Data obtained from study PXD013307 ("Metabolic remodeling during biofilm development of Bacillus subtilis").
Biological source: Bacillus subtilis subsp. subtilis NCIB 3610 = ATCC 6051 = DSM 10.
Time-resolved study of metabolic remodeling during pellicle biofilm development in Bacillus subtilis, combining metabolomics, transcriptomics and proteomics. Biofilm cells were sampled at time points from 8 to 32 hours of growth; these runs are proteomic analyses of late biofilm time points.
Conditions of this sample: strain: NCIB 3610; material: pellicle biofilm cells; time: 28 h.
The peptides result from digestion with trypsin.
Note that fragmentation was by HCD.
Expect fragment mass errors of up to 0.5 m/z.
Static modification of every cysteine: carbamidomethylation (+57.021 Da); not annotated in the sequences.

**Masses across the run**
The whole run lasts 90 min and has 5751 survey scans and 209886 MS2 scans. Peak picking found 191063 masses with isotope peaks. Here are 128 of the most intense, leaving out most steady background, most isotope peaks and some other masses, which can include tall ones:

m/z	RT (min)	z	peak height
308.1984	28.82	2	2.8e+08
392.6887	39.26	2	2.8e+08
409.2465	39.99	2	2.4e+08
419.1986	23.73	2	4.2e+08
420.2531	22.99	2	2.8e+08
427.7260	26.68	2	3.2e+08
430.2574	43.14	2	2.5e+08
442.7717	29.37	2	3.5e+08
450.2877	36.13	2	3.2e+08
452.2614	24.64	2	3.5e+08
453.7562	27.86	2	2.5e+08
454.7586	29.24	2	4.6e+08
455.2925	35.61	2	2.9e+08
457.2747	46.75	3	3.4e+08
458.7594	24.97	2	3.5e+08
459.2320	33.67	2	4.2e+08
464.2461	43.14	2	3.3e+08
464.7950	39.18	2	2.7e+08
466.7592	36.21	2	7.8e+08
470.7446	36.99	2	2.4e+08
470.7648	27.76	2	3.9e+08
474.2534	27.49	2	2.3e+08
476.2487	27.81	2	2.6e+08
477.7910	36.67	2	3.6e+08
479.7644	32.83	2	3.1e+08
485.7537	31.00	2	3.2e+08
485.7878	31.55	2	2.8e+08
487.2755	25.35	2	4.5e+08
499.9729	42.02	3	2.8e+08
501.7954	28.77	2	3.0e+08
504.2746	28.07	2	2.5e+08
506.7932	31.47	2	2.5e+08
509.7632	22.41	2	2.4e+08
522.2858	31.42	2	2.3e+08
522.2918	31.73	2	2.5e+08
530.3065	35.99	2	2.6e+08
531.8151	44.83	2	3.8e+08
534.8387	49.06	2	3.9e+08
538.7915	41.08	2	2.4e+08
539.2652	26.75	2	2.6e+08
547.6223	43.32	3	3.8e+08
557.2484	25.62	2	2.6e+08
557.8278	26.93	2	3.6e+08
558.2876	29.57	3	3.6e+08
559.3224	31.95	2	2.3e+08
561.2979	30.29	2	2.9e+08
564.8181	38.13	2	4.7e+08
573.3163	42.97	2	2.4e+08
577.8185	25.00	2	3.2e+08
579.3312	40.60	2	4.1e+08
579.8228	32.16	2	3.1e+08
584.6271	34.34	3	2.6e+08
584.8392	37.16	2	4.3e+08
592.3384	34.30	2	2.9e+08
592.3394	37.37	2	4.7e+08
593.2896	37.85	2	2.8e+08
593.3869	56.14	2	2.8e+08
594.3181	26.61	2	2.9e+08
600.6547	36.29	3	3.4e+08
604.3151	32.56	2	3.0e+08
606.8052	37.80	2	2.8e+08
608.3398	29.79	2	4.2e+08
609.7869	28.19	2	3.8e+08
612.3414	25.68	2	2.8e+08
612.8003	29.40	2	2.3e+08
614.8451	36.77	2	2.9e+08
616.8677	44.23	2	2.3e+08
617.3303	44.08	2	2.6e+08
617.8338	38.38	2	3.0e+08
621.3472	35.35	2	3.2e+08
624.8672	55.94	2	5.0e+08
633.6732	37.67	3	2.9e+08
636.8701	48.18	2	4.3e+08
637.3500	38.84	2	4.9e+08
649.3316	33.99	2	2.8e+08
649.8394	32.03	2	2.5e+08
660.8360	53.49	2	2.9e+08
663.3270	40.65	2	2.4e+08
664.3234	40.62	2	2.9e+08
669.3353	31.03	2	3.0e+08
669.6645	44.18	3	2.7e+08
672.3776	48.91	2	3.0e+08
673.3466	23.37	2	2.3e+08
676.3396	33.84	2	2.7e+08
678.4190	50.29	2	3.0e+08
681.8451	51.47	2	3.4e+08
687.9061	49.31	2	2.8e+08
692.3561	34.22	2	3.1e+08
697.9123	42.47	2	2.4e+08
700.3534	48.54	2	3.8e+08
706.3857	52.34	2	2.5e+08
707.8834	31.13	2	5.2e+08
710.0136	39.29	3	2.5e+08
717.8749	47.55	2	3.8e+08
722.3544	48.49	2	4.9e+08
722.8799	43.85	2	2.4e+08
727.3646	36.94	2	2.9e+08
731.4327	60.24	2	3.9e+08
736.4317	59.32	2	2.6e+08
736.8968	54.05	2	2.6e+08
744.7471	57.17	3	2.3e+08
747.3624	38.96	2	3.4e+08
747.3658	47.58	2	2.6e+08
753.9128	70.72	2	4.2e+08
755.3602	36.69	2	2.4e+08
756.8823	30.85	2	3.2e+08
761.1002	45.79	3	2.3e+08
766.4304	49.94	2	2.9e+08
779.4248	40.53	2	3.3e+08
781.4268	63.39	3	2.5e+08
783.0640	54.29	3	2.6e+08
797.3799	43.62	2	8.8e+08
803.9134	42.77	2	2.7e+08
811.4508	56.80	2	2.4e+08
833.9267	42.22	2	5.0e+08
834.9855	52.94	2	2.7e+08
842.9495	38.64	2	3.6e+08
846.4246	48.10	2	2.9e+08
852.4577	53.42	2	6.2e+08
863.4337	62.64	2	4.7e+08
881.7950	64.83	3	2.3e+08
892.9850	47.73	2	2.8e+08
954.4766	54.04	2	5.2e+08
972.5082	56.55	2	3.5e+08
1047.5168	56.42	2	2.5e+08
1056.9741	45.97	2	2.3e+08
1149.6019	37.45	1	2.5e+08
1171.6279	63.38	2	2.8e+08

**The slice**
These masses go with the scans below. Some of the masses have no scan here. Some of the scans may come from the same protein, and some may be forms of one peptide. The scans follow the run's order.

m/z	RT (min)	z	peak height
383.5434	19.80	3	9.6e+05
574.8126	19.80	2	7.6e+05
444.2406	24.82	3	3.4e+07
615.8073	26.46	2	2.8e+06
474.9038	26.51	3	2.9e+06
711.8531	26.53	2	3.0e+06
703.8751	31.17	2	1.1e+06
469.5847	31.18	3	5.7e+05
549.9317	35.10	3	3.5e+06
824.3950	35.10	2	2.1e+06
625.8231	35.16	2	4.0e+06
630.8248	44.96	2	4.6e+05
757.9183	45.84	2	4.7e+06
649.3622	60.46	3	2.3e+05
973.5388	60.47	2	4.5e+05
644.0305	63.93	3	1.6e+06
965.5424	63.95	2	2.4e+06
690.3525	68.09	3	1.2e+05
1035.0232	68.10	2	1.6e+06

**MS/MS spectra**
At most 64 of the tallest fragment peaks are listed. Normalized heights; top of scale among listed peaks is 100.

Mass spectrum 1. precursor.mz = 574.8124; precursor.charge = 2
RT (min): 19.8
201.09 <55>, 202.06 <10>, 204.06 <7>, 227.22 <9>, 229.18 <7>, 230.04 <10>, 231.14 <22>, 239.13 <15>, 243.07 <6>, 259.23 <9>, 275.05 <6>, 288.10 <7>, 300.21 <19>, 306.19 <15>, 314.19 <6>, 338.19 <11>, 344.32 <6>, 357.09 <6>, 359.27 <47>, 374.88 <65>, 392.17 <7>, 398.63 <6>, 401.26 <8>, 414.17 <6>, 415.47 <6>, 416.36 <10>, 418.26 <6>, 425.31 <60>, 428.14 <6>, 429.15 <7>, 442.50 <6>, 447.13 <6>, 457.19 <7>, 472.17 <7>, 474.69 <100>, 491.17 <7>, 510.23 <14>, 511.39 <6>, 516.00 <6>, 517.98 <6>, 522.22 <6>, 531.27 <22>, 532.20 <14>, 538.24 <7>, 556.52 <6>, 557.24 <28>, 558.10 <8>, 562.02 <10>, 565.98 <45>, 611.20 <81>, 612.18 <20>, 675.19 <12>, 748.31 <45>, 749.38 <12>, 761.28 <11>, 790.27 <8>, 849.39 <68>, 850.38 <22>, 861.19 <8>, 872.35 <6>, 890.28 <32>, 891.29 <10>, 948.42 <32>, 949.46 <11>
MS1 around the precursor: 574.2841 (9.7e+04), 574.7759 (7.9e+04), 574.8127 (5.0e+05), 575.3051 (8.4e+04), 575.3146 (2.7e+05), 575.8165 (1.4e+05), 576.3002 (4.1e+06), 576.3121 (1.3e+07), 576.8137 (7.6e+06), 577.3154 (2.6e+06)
Peptide: SLVTHHDALR - confident, 99%
Protein: Plipastatin synthase subunit B (ppsB, P39846)
Fragment assignments: y8 2+ (474.69), y5 (611.20), y7 (849.39), y6 2+ (374.88), y7 2+ (425.31), b2 (201.09), y3 (359.27), precursor-H2O 2+ (565.98), y6 (748.31), y8 (948.42), y7 13C (850.38), y9 2+ (531.27), y5 13C (612.18), b3 (300.21), y5 2+ (306.19), a5 (510.23), b6 (675.19), y6 13C (749.38), y8 13C (949.46), b6 2+ (338.19), y7-H2O 2+ (416.36), b4 (401.26), b8 (861.19), b7 (790.27), y4-NH3 (457.19), y2 (288.10), b5 (538.24)

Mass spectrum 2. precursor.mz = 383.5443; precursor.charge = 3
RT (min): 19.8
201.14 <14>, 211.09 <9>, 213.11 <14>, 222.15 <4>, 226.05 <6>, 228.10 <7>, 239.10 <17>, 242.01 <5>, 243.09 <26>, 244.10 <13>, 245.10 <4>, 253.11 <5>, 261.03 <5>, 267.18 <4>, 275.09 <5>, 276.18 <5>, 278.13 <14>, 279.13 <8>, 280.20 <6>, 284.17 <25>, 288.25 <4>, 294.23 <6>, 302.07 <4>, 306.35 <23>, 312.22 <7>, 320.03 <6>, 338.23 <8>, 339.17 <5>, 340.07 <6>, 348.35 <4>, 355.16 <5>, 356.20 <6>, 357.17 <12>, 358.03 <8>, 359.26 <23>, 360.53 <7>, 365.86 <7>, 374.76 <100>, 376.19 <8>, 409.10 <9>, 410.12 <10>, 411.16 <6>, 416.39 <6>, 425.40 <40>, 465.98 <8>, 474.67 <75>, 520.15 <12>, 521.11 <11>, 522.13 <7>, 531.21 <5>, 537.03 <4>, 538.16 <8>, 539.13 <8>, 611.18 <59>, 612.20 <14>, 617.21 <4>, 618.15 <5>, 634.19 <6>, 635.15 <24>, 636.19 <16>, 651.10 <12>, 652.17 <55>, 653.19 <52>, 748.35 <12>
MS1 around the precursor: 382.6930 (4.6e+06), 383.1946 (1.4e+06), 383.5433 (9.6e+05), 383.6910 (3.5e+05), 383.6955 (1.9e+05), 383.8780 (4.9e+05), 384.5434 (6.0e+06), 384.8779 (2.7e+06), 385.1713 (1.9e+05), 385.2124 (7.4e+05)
Same neutral mass as scan 1, in a different charge state and at about the same time. Shared peaks include scan 1's y2, y3, y5, y5 2+, y6, y6 2+, y7 2+ and y8 2+.
Peptide: SLVTHHDALR - confident, 99%
Protein: Plipastatin synthase subunit B (ppsB, P39846)
Fragment assignments: y6 2+ (374.76), y8 2+ (474.67), y5 (611.18), y7 2+ (425.40), y7 3+ (284.17), y5 2+ (306.35), y3 (359.26), y5 13C (612.20), b2 (201.14), y6 (748.35), b6 2+ (338.23), y2 (288.25)

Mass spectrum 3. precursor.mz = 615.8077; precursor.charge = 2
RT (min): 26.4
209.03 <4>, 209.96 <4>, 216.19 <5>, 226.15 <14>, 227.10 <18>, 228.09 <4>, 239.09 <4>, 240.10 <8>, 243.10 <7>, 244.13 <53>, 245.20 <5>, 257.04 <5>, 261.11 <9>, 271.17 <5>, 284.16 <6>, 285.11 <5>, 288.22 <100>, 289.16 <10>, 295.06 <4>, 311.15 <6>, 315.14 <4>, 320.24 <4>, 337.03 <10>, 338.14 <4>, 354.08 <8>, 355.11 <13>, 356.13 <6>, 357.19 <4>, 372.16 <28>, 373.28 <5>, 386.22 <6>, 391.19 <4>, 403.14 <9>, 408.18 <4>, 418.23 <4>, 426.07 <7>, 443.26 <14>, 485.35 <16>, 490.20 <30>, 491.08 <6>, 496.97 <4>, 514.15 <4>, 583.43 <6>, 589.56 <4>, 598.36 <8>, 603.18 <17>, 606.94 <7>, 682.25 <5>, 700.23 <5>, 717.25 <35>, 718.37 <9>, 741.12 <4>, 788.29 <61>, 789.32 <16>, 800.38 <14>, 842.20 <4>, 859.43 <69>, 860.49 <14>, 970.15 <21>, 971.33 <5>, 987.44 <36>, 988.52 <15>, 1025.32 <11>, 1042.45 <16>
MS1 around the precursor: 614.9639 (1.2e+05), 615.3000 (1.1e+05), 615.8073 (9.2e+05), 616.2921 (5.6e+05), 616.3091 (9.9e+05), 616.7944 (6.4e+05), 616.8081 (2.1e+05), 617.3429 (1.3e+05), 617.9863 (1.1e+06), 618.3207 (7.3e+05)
Peptide: DQQAANISDIR - confident, 99%
Protein: Plipastatin synthase subunit B (ppsB, P39846)
Fragment assignments: y2 (288.22), y8 (859.43), y7 (788.29), b2 (244.13), y9 (987.44), y6 (717.25), y4 (490.20), b3 (372.16), b2-NH3 (227.10), y5 (603.18), y7 13C (789.32), y9-H2O 2+ (485.35), y9 13C (988.52), y8 13C (860.49), a8 (800.38), b2-H2O (226.15), b4 (443.26), b3-NH3 (355.11), y6 13C (718.37), y3 (403.14), b3-H2O (354.08), b4-NH3 (426.07), precursor-H2O 2+ (606.94), y4 13C (491.08), y6-NH3 (700.23), y2-NH3 (271.17), a2 (216.19), b3 13C (373.28), b5 (514.15), b7 (741.12)

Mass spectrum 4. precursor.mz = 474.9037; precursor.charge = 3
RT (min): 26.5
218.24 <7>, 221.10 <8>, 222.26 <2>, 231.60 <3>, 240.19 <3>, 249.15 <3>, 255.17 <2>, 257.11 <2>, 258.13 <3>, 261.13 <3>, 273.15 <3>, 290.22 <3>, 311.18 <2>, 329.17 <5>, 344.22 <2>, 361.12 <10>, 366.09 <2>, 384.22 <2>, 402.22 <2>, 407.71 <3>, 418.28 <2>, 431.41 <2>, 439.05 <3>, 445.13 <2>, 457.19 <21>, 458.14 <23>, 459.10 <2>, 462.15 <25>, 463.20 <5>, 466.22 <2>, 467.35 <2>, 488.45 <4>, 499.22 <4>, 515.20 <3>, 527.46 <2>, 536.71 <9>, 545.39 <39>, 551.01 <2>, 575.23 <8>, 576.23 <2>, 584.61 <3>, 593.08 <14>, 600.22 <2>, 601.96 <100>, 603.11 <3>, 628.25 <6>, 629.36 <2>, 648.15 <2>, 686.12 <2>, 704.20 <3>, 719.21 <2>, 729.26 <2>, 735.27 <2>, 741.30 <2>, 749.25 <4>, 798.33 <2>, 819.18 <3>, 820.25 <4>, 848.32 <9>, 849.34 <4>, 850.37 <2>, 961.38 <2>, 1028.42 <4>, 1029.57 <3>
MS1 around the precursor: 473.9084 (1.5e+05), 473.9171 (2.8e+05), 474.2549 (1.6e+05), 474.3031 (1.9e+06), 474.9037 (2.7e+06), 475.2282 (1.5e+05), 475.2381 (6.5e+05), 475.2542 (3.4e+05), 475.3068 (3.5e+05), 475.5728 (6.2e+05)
Peptide: GYLNRDELTADR - confident, 99%
Protein: Plipastatin synthase subunit B (ppsB, P39846)
Fragment assignments: y10 2+ (601.96), y9 2+ (545.39), y4 (462.15), y10-H2O 2+ or y10-NH3 2+ (593.08), y3 (361.12), y9-NH3 2+ or y9-H2O 2+ (536.71), b7 (848.32), b2 (221.10), y5 (575.23), y4 13C (463.20), b7 13C (849.34), y2-NH3 (273.15), y2 (290.22), y4 2+ (231.60), b8 (961.38)

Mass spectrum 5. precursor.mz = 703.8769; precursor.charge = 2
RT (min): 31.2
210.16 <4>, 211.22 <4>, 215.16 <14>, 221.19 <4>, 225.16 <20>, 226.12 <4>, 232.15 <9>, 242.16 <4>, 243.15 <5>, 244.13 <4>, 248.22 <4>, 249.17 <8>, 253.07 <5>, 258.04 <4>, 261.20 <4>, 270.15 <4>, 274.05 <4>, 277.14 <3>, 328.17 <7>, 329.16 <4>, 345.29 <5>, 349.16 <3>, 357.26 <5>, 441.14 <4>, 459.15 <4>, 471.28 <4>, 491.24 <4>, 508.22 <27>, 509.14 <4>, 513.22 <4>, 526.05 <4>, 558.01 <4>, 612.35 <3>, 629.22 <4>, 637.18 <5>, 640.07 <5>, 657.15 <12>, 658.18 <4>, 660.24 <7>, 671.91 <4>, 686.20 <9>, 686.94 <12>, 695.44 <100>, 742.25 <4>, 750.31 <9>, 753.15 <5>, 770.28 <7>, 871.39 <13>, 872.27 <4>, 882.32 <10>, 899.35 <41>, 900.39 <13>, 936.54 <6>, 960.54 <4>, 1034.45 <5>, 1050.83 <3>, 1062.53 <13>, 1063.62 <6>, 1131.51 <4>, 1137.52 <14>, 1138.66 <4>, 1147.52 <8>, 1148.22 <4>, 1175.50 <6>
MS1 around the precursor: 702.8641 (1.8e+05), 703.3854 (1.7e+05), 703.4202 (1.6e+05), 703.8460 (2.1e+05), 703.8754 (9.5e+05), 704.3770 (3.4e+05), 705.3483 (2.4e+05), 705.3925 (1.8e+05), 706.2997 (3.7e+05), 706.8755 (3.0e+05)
Peptide: RLSNGELEYLGR - confident, 99%
Protein: Plipastatin synthase subunit B (ppsB, P39846)
Fragment assignments: b8 (899.35), y4 (508.22), y10 (1137.52), y2-NH3 (215.16), b8 13C (900.39), a8 (871.39), b9 (1062.53), b6 (657.15), b8-NH3 (882.32), y6 (750.31), y2 (232.15), a10 (1147.52), y3-NH3 (328.17), b7 (770.28), y8 (936.54), b10 (1175.50), b9 13C (1063.62), b3 (357.26), b2-NH3 (253.07), y3 (345.29), a9 (1034.45), y5 (637.18), a2 (242.16), b2 (270.15), y4 13C (509.14), y10 13C (1138.66), b6 13C (658.18), b4 (471.28), y4-NH3 (491.24)

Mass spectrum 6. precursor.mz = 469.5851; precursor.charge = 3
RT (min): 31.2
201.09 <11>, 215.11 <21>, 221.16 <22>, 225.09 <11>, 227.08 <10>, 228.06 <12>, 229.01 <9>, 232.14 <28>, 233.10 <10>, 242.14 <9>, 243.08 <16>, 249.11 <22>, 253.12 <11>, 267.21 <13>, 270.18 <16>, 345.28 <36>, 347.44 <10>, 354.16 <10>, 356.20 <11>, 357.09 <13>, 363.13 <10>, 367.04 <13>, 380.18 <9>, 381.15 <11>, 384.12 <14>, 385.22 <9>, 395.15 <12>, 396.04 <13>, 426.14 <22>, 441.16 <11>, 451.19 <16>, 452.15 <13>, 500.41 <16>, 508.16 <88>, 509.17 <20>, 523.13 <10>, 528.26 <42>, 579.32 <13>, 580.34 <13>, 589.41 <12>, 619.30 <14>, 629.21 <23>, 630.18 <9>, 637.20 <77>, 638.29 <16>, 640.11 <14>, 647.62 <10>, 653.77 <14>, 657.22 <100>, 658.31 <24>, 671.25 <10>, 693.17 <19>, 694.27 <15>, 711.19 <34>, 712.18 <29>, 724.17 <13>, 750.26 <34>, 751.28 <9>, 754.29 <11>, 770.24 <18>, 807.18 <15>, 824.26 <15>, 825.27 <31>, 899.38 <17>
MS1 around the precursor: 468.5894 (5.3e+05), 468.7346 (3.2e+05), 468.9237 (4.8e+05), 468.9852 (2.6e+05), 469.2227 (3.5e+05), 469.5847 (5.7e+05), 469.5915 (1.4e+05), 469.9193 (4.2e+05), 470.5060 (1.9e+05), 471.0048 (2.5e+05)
The same neutral mass as scan 5, in a different charge state and at about the same time. Shared peaks include scan 5's b6, b7, b8, y2, y3, y4, y5 and y6.
Peptide: RLSNGELEYLGR - confident, 99%
Protein: Plipastatin synthase subunit B (ppsB, P39846)
Fragment assignments: b6 (657.22), y4 (508.16), y5 (637.20), b5 (528.26), y3 (345.28), y6 (750.26), y2 (232.14), b6 13C (658.31), y4 13C (509.17), b7 (770.24), b8 (899.38), b2 (270.18), y5 13C (638.29), b3 (357.09), b2-NH3 (253.12), a2 (242.14), y6 13C (751.28)

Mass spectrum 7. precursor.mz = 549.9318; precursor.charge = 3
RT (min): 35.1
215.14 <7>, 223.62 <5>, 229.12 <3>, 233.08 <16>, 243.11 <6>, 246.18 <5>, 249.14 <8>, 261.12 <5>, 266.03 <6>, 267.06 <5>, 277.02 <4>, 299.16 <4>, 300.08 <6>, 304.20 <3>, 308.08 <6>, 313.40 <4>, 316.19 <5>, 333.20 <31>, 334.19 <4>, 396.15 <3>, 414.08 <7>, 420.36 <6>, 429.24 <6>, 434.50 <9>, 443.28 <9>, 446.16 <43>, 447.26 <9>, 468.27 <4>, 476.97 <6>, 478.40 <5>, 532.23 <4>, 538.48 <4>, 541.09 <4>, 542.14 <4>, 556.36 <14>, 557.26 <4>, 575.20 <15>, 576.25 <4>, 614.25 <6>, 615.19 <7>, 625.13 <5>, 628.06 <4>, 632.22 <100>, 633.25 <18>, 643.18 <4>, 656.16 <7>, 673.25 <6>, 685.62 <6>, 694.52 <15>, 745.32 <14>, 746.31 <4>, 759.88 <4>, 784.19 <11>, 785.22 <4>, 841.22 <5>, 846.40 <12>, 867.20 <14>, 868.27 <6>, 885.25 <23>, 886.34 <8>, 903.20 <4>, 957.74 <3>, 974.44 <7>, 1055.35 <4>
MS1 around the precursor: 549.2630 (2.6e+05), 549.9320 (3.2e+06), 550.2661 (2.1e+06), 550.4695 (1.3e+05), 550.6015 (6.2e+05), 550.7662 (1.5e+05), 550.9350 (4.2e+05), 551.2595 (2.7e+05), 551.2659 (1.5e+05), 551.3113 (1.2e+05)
Peptide: EMFEHQTLGELSAR - confident, 99%
Protein: Plipastatin synthase subunit B (ppsB, P39846)
Fragment assignments: y6 (632.22), y4 (446.16), y3 (333.20), b7-H2O (885.25), y6 13C (633.25), a2 (233.08), y5 (575.20), y12 2+ (694.52), y7 (745.32), y10 2+ (556.36), y8 (846.40), b6-H2O (784.19), b7-H2O 2+ (443.28), y4 13C (447.26), b7-H2O 13C (886.34), b5-H2O (656.16), y9 (974.44), y6-NH3 (615.19), y6-H2O (614.25), y2 (246.18), b2 (261.12), y13 2+ (759.88), b9-H2O (1055.35), y7 13C (746.31), b7 (903.20), y5 13C (576.25)

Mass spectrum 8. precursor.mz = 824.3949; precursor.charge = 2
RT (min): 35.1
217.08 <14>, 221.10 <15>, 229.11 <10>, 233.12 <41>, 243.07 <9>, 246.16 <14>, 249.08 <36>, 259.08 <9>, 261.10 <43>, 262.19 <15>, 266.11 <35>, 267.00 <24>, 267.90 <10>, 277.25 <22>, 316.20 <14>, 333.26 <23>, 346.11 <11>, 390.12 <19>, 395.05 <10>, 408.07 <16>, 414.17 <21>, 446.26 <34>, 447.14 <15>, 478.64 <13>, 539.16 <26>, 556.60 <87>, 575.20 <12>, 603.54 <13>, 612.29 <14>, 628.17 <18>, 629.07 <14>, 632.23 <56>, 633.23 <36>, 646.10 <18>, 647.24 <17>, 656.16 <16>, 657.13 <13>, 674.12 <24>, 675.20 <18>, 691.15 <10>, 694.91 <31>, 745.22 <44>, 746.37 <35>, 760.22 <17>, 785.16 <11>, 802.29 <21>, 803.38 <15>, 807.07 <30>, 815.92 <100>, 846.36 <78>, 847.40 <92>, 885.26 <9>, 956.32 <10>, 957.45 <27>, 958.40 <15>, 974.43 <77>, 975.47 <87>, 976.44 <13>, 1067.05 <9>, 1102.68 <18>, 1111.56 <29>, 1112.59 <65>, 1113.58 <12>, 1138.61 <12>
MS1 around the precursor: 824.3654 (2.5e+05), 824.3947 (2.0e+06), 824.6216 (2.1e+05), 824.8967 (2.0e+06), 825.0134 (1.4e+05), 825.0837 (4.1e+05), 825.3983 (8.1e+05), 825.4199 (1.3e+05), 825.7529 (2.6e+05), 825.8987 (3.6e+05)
Same neutral mass as scan 7, at another charge and at about the same time. Recurring here: scan 7's y3, y4, y5, y6, y7, y8, y9 and y10 2+.
Peptide: EMFEHQTLGELSAR - confident, 99%
Protein: Plipastatin synthase subunit B (ppsB, P39846)
Fragment assignments: y10 2+ (556.60), y8 (846.36), y9 (974.43), y6 (632.23), y7 (745.22), b2 (261.10), a2 (233.12), y4 (446.26), y10 (1111.56), y9-NH3 (957.45), b5 (674.12), y3 (333.26), b6 (802.29), b3-H2O (390.12), a5 (646.10), b5-H2O (656.16), b3 (408.07), y9-NH3 13C (958.40), y2 (246.16), y5 (575.20), b6-NH3 (785.16), y2-NH3 (229.11), b2-H2O (243.07), b7-H2O (885.26)

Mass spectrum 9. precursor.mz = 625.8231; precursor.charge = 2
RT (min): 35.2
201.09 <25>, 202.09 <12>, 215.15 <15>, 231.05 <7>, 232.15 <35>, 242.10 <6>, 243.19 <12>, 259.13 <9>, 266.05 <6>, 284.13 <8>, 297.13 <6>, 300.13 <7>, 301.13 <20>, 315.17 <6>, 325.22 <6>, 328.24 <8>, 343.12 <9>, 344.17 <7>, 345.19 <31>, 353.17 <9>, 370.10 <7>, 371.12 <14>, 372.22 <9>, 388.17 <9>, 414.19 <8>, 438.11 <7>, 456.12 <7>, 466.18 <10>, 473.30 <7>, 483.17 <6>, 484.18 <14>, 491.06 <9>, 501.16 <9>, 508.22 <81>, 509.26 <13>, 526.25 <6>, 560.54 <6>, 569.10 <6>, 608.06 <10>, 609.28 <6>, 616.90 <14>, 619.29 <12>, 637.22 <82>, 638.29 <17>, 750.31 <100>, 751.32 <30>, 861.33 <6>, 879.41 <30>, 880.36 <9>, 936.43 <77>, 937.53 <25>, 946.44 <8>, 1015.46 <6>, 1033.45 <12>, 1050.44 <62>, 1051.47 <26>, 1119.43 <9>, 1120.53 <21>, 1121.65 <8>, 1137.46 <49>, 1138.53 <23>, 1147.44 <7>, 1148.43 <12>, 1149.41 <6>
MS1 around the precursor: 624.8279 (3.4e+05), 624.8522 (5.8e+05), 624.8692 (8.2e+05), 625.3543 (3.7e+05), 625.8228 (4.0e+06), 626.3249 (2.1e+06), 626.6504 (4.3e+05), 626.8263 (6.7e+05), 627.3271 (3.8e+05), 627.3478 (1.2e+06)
Against scan 6, the neutral mass is about 156.10 Da lighter. Shared peaks include that scan's y2, y3, y4, y5 and y6. Shifted by that mass: that scan's b3 to 201.09 (b2 here), b6 to 501.16 (b5 here).
Peptide: LSNGELEYLGR - confident, 99%
Protein: Plipastatin synthase subunit B (ppsB, P39846)
Fragment assignments: y6 (750.31), y5 (637.22), y4 (508.22), y8 (936.43), y9 (1050.44), y10 (1137.46), y2 (232.15), y3 (345.19), y7 (879.41), y6 13C (751.32), y9 13C (1051.47), b2 (201.09), y8 13C (937.53), y10 13C (1138.53), y10-NH3 (1120.53), y5 13C (638.29), y2-NH3 (215.15), precursor-H2O 2+ (616.90), b5-NH3 (484.18), y4 13C (509.26), y5-H2O (619.29), y9-NH3 (1033.45), y10-H2O (1119.43), b5 (501.16), y7 13C (880.36), y10-NH3 13C (1121.65), y3-NH3 (328.24), y7-H2O (861.33), b3-H2O (297.13), b5-H2O (483.17), b3 (315.17)

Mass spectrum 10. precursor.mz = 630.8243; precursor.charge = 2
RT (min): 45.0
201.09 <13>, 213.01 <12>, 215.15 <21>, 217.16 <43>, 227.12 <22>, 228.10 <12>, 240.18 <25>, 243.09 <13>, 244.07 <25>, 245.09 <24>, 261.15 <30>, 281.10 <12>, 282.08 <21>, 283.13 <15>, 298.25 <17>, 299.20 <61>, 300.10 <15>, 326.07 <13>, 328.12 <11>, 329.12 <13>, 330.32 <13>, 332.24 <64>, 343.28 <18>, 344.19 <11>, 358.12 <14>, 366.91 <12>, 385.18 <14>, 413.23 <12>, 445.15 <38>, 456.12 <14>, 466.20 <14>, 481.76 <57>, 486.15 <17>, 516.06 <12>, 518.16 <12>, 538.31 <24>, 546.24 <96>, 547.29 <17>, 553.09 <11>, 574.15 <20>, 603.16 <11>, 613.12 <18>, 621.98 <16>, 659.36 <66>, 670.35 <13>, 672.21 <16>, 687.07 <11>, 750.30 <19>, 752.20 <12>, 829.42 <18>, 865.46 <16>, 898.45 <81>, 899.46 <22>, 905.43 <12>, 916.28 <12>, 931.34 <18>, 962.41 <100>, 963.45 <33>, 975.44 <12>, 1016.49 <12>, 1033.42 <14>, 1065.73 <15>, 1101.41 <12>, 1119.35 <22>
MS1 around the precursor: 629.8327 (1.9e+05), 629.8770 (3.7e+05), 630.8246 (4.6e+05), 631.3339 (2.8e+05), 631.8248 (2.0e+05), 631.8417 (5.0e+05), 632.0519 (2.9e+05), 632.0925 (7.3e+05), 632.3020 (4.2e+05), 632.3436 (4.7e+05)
Peptide: NALPDFM[+15.9949]LPAR - confident, 98%
Protein: Plipastatin synthase subunit B (ppsB, P39846)
Fragment assignments: y8 (962.41), b3 (299.20), y8 2+ (481.76), y8 13C (963.45), y9 2+ (538.31), b3-NH3 (282.08), y6 (750.30), y3 (343.28), y7 (865.46), precursor-H2O 2+ (621.98), y4 (456.12), y3-NH3 (326.07), b3-H2O (281.10), y5 (603.16)

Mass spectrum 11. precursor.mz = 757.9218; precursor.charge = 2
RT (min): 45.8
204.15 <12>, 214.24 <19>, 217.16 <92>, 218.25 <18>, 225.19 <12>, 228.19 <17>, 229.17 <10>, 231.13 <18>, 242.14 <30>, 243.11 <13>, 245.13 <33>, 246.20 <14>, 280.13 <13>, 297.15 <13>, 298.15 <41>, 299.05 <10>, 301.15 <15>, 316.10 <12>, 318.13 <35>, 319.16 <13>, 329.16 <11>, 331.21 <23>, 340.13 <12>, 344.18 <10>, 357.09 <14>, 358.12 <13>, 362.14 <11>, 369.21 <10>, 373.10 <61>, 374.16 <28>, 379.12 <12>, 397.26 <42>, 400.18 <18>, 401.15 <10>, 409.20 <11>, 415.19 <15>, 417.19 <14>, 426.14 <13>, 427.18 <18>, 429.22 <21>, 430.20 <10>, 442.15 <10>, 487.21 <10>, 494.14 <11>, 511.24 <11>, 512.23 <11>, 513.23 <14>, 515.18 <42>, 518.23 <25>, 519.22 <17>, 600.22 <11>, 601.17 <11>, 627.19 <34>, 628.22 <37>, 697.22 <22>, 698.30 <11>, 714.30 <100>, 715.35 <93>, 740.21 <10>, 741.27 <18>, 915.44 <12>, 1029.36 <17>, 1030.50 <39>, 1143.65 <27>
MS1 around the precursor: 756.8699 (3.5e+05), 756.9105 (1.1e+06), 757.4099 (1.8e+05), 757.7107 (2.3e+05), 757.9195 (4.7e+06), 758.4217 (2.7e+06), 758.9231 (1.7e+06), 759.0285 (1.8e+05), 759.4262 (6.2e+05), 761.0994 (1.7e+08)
Peptide: MIQIDSIPVTVNGK - probable, 90%
Protein: Plipastatin synthase subunit B (ppsB, P39846)
Fragment assignments: y7 (714.30), a2 (217.16), b3 (373.10), y10 2+ (515.18), y3 (318.13), b2 (245.13), y5 (518.23), y4-NH3 (400.18), y10 (1029.36), y3-NH3 (301.15), y4 (417.19), y2 (204.15), b5 (601.17)

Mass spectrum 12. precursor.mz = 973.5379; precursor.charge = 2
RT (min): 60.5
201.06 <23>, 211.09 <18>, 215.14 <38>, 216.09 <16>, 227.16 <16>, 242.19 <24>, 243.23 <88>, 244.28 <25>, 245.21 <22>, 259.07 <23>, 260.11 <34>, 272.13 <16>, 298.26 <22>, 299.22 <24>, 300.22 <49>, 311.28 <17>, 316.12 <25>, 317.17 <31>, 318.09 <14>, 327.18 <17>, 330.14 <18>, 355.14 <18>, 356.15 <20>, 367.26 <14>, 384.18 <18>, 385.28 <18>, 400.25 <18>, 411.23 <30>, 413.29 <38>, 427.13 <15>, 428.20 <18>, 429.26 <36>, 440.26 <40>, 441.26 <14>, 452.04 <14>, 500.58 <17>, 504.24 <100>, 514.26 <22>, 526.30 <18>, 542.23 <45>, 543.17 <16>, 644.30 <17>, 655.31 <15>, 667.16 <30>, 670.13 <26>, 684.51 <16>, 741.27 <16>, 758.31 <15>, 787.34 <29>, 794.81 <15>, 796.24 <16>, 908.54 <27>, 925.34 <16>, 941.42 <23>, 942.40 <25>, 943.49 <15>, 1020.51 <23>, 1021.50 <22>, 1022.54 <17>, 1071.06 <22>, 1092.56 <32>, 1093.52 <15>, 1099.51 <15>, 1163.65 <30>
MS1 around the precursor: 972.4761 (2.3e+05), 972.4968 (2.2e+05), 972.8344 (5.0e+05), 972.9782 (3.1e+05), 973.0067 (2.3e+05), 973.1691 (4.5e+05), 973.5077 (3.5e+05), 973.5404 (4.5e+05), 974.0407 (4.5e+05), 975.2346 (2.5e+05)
Peptide: IELGEIQAALLQYPM[+15.9949]IK - confident, 99%
Protein: Plipastatin synthase subunit B (ppsB, P39846)
Fragment assignments: y4 (504.24), b2 (243.23), b5 (542.23), a2 (215.14), b4 (413.29), y2 (260.11), y9 (1092.56), y5 (667.16), y10 (1163.65), y7 (908.54), y2-H2O (242.19), b10-H2O (1020.51), a5 (514.26), b3 (356.15), a4 (385.28), b5 13C (543.17), b9 (925.34), y9 13C (1093.52), b6 (655.31)

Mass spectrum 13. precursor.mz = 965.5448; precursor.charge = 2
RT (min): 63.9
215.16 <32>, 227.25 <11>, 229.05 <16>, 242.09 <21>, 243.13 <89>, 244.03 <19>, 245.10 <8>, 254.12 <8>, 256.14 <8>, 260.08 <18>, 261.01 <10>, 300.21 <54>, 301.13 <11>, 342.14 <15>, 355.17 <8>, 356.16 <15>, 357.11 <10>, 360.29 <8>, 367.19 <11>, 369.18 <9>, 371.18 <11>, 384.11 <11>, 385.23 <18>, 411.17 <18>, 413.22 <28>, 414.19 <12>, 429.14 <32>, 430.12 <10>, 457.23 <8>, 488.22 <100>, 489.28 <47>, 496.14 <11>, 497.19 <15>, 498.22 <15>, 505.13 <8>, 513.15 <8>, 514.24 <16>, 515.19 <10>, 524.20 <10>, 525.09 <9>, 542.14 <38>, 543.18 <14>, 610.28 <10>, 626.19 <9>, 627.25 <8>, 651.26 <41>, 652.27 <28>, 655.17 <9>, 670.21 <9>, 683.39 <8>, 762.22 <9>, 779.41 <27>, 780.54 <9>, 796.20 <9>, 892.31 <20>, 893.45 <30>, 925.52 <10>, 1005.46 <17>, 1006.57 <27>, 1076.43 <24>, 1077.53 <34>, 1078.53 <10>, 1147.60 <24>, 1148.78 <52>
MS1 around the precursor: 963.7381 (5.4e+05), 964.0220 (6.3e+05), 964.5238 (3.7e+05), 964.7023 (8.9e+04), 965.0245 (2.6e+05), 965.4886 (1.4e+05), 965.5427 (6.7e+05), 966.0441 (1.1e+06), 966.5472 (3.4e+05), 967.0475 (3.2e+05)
Against scan 12, the neutral mass is about 15.99 Da lighter. Shared peaks include that scan's b2, b3, b4, b5, b6, b9 and y2. Moved by the same mass: that scan's y4 to 488.22, y5 to 651.26, y7 to 892.31, y9 to 1076.43, y10 to 1147.60.
Peptide: IELGEIQAALLQYPMIK - confident, 99%
Protein: Plipastatin synthase subunit B (ppsB, P39846)
Fragment assignments: y4 (488.22), b2 (243.13), y5 (651.26), b5 (542.14), a2 (215.16), b4 (413.22), y6 (779.41), y9 (1076.43), y10 (1147.60), y2-H2O (242.09), y7 (892.31), y2 (260.08), a4 (385.23), y8 (1005.46), a5 (514.24), b3 (356.16), b5 13C (543.18), b9 (925.52), b5-H2O (524.20), b6 (655.17), y6-NH3 (762.22), y6 13C (780.54)

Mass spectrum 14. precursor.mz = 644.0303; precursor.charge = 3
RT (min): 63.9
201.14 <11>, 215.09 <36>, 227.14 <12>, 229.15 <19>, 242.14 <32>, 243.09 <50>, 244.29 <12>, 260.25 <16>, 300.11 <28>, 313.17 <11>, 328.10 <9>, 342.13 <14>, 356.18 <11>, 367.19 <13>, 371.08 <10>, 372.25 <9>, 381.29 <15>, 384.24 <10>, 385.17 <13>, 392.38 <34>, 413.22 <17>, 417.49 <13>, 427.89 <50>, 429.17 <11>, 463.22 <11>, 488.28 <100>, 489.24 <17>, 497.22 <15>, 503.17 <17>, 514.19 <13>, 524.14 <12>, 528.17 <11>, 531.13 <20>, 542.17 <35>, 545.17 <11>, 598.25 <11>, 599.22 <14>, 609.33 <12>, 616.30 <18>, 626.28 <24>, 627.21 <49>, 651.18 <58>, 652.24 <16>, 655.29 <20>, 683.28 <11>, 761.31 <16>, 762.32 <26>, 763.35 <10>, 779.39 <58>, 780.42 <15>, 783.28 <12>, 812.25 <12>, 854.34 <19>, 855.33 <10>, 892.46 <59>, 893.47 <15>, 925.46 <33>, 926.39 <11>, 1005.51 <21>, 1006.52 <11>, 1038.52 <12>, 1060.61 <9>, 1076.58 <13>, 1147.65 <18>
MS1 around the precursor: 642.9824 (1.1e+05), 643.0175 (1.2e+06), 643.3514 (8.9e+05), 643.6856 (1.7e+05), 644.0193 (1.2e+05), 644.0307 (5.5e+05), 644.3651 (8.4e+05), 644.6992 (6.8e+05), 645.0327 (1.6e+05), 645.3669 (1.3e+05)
The same neutral mass as scan 13, at another charge and at about the same time. The peaks in common include that scan's y2, y4, y5, y6, y7, y8, y9 and y10.
Peptide: IELGEIQAALLQYPMIK - confident, 99%
Protein: Plipastatin synthase subunit B (ppsB, P39846)
Fragment assignments: y4 (488.28), y7 (892.46), y5 (651.18), y6 (779.39), b2 (243.09), b8 2+ (427.89), a2 (215.09), b5 (542.17), b7 2+ (392.38), b9 (925.46), y2-H2O (242.14), y6-NH3 (762.32), y8 (1005.51), b6 (655.29), b8 (854.34), y10 (1147.65), y4 13C (489.24), y8 2+ (503.17), b4 (413.22), y2 (260.25), y5 13C (652.24), y6 13C (780.42), y7 13C (893.47), a4 (385.17), y9 (1076.58), b10 (1038.52), b9 13C (926.39), y8 13C (1006.52), b3 (356.18), b9 2+ (463.22), y6-NH3 13C (763.35), b8 13C (855.33), a3 or b6 2+ (328.10)

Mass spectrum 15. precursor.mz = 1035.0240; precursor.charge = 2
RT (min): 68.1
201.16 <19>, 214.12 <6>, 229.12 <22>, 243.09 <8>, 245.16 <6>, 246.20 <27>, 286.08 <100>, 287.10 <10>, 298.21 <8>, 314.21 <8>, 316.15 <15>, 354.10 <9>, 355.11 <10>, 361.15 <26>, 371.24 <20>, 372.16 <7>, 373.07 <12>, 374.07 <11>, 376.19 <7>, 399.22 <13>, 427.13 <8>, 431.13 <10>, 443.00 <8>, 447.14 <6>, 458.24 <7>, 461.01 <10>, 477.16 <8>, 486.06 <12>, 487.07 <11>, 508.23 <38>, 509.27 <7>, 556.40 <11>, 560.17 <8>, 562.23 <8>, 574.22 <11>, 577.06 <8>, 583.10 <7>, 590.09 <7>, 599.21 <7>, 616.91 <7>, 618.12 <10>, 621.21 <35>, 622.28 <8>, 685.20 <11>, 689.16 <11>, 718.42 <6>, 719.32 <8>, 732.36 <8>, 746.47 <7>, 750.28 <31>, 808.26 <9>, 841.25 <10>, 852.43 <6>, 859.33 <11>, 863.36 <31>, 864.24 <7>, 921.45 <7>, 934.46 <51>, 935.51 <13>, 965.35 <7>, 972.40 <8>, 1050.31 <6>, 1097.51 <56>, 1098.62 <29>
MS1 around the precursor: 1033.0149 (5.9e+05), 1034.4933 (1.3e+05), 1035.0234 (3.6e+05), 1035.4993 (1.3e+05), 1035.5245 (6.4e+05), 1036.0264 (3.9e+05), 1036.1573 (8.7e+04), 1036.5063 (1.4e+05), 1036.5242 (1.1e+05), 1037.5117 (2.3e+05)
Peptide: GIDLSDEELYALELFDVK - confident, 99%
Protein: Plipastatin synthase subunit B (ppsB, P39846)
Fragment assignments: b3 (286.08), y9 (1097.51), y8 (934.46), y4 (508.23), y5 (621.21), y7 (863.36), y6 (750.28), y9 13C (1098.62), y2 (246.20), y3 (361.15), y2-NH3 (229.12), a4 (371.24), b4 (399.22), y8 13C (935.51), b5 (486.06), b8 (859.33), b8-H2O (841.25), y5 13C (622.28), b9 (972.40), y6-H2O (732.36), b6-H2O (583.10), y7 13C (864.24), y4 13C (509.27), a5 (458.24)

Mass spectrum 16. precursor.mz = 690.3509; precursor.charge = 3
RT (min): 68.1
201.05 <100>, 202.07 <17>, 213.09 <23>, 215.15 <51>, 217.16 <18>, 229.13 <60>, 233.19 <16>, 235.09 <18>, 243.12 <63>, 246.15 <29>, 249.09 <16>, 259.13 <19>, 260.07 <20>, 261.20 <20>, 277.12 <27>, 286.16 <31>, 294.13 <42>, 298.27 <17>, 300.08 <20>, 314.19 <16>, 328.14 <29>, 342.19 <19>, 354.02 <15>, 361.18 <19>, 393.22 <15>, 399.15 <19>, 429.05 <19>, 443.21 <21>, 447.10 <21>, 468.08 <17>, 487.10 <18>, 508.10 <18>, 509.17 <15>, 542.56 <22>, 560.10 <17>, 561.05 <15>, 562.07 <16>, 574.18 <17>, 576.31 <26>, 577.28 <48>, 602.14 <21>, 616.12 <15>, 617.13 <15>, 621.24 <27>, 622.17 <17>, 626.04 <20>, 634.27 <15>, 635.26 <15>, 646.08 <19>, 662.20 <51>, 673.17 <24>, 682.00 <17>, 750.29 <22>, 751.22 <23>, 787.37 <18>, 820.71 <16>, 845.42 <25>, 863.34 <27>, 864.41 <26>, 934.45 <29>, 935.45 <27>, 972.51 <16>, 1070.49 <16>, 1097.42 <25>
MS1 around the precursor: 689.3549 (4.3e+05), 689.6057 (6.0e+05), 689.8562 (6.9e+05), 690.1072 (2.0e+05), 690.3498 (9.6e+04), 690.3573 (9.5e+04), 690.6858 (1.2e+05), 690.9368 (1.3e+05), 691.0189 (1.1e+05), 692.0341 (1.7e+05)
Same neutral mass as scan 15, at another charge and at about the same time. Shared peaks include scan 15's y2, y3, y4, y5, y6, y7, y8 and y9.
Peptide: GIDLSDEELYALELFDVK - confident, 99%
Protein: Plipastatin synthase subunit B (ppsB, P39846)
Fragment assignments: b3 (286.16), y8 (934.45), y2 (246.15), y7 (863.34), y5 (621.24), y9 (1097.42), y7-H2O (845.42), y6 (750.29), b4 (399.15), y3 (361.18), b9 2+ (487.10), y4 (508.10)

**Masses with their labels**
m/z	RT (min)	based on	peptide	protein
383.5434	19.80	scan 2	SLVTHHDALR	ppsB
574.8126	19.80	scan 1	SLVTHHDALR	ppsB
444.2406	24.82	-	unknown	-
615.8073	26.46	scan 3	DQQAANISDIR	ppsB
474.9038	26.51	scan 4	GYLNRDELTADR	ppsB
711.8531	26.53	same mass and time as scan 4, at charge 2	GYLNRDELTADR	ppsB
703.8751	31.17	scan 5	RLSNGELEYLGR	ppsB
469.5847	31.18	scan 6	RLSNGELEYLGR	ppsB
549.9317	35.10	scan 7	EMFEHQTLGELSAR	ppsB
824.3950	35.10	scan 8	EMFEHQTLGELSAR	ppsB
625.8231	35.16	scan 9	LSNGELEYLGR	ppsB
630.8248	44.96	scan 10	NALPDFM[+15.9949]LPAR	ppsB
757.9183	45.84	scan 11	MIQIDSIPVTVNGK	ppsB
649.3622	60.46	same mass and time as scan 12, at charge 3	IELGEIQAALLQYPM[+15.9949]IK	ppsB
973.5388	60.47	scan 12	IELGEIQAALLQYPM[+15.9949]IK	ppsB
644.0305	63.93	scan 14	IELGEIQAALLQYPMIK	ppsB
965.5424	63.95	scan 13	IELGEIQAALLQYPMIK	ppsB
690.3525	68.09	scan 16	GIDLSDEELYALELFDVK	ppsB
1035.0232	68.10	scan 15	GIDLSDEELYALELFDVK	ppsB

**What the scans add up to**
- Scans 1, 2, 3, 4, 5, 6, 7, 8, 9, 10, 11, 12, 13, 14, 15 and 16: 10 peptides of Plipastatin synthase subunit B (ppsB, P39846). These scans cover residues 1852-1863, 1884-1895, 1907-1923, 1947-1957, 1962-1986, 2062-2075, 2134-2143 and 2159-2176 of its 2560 residues.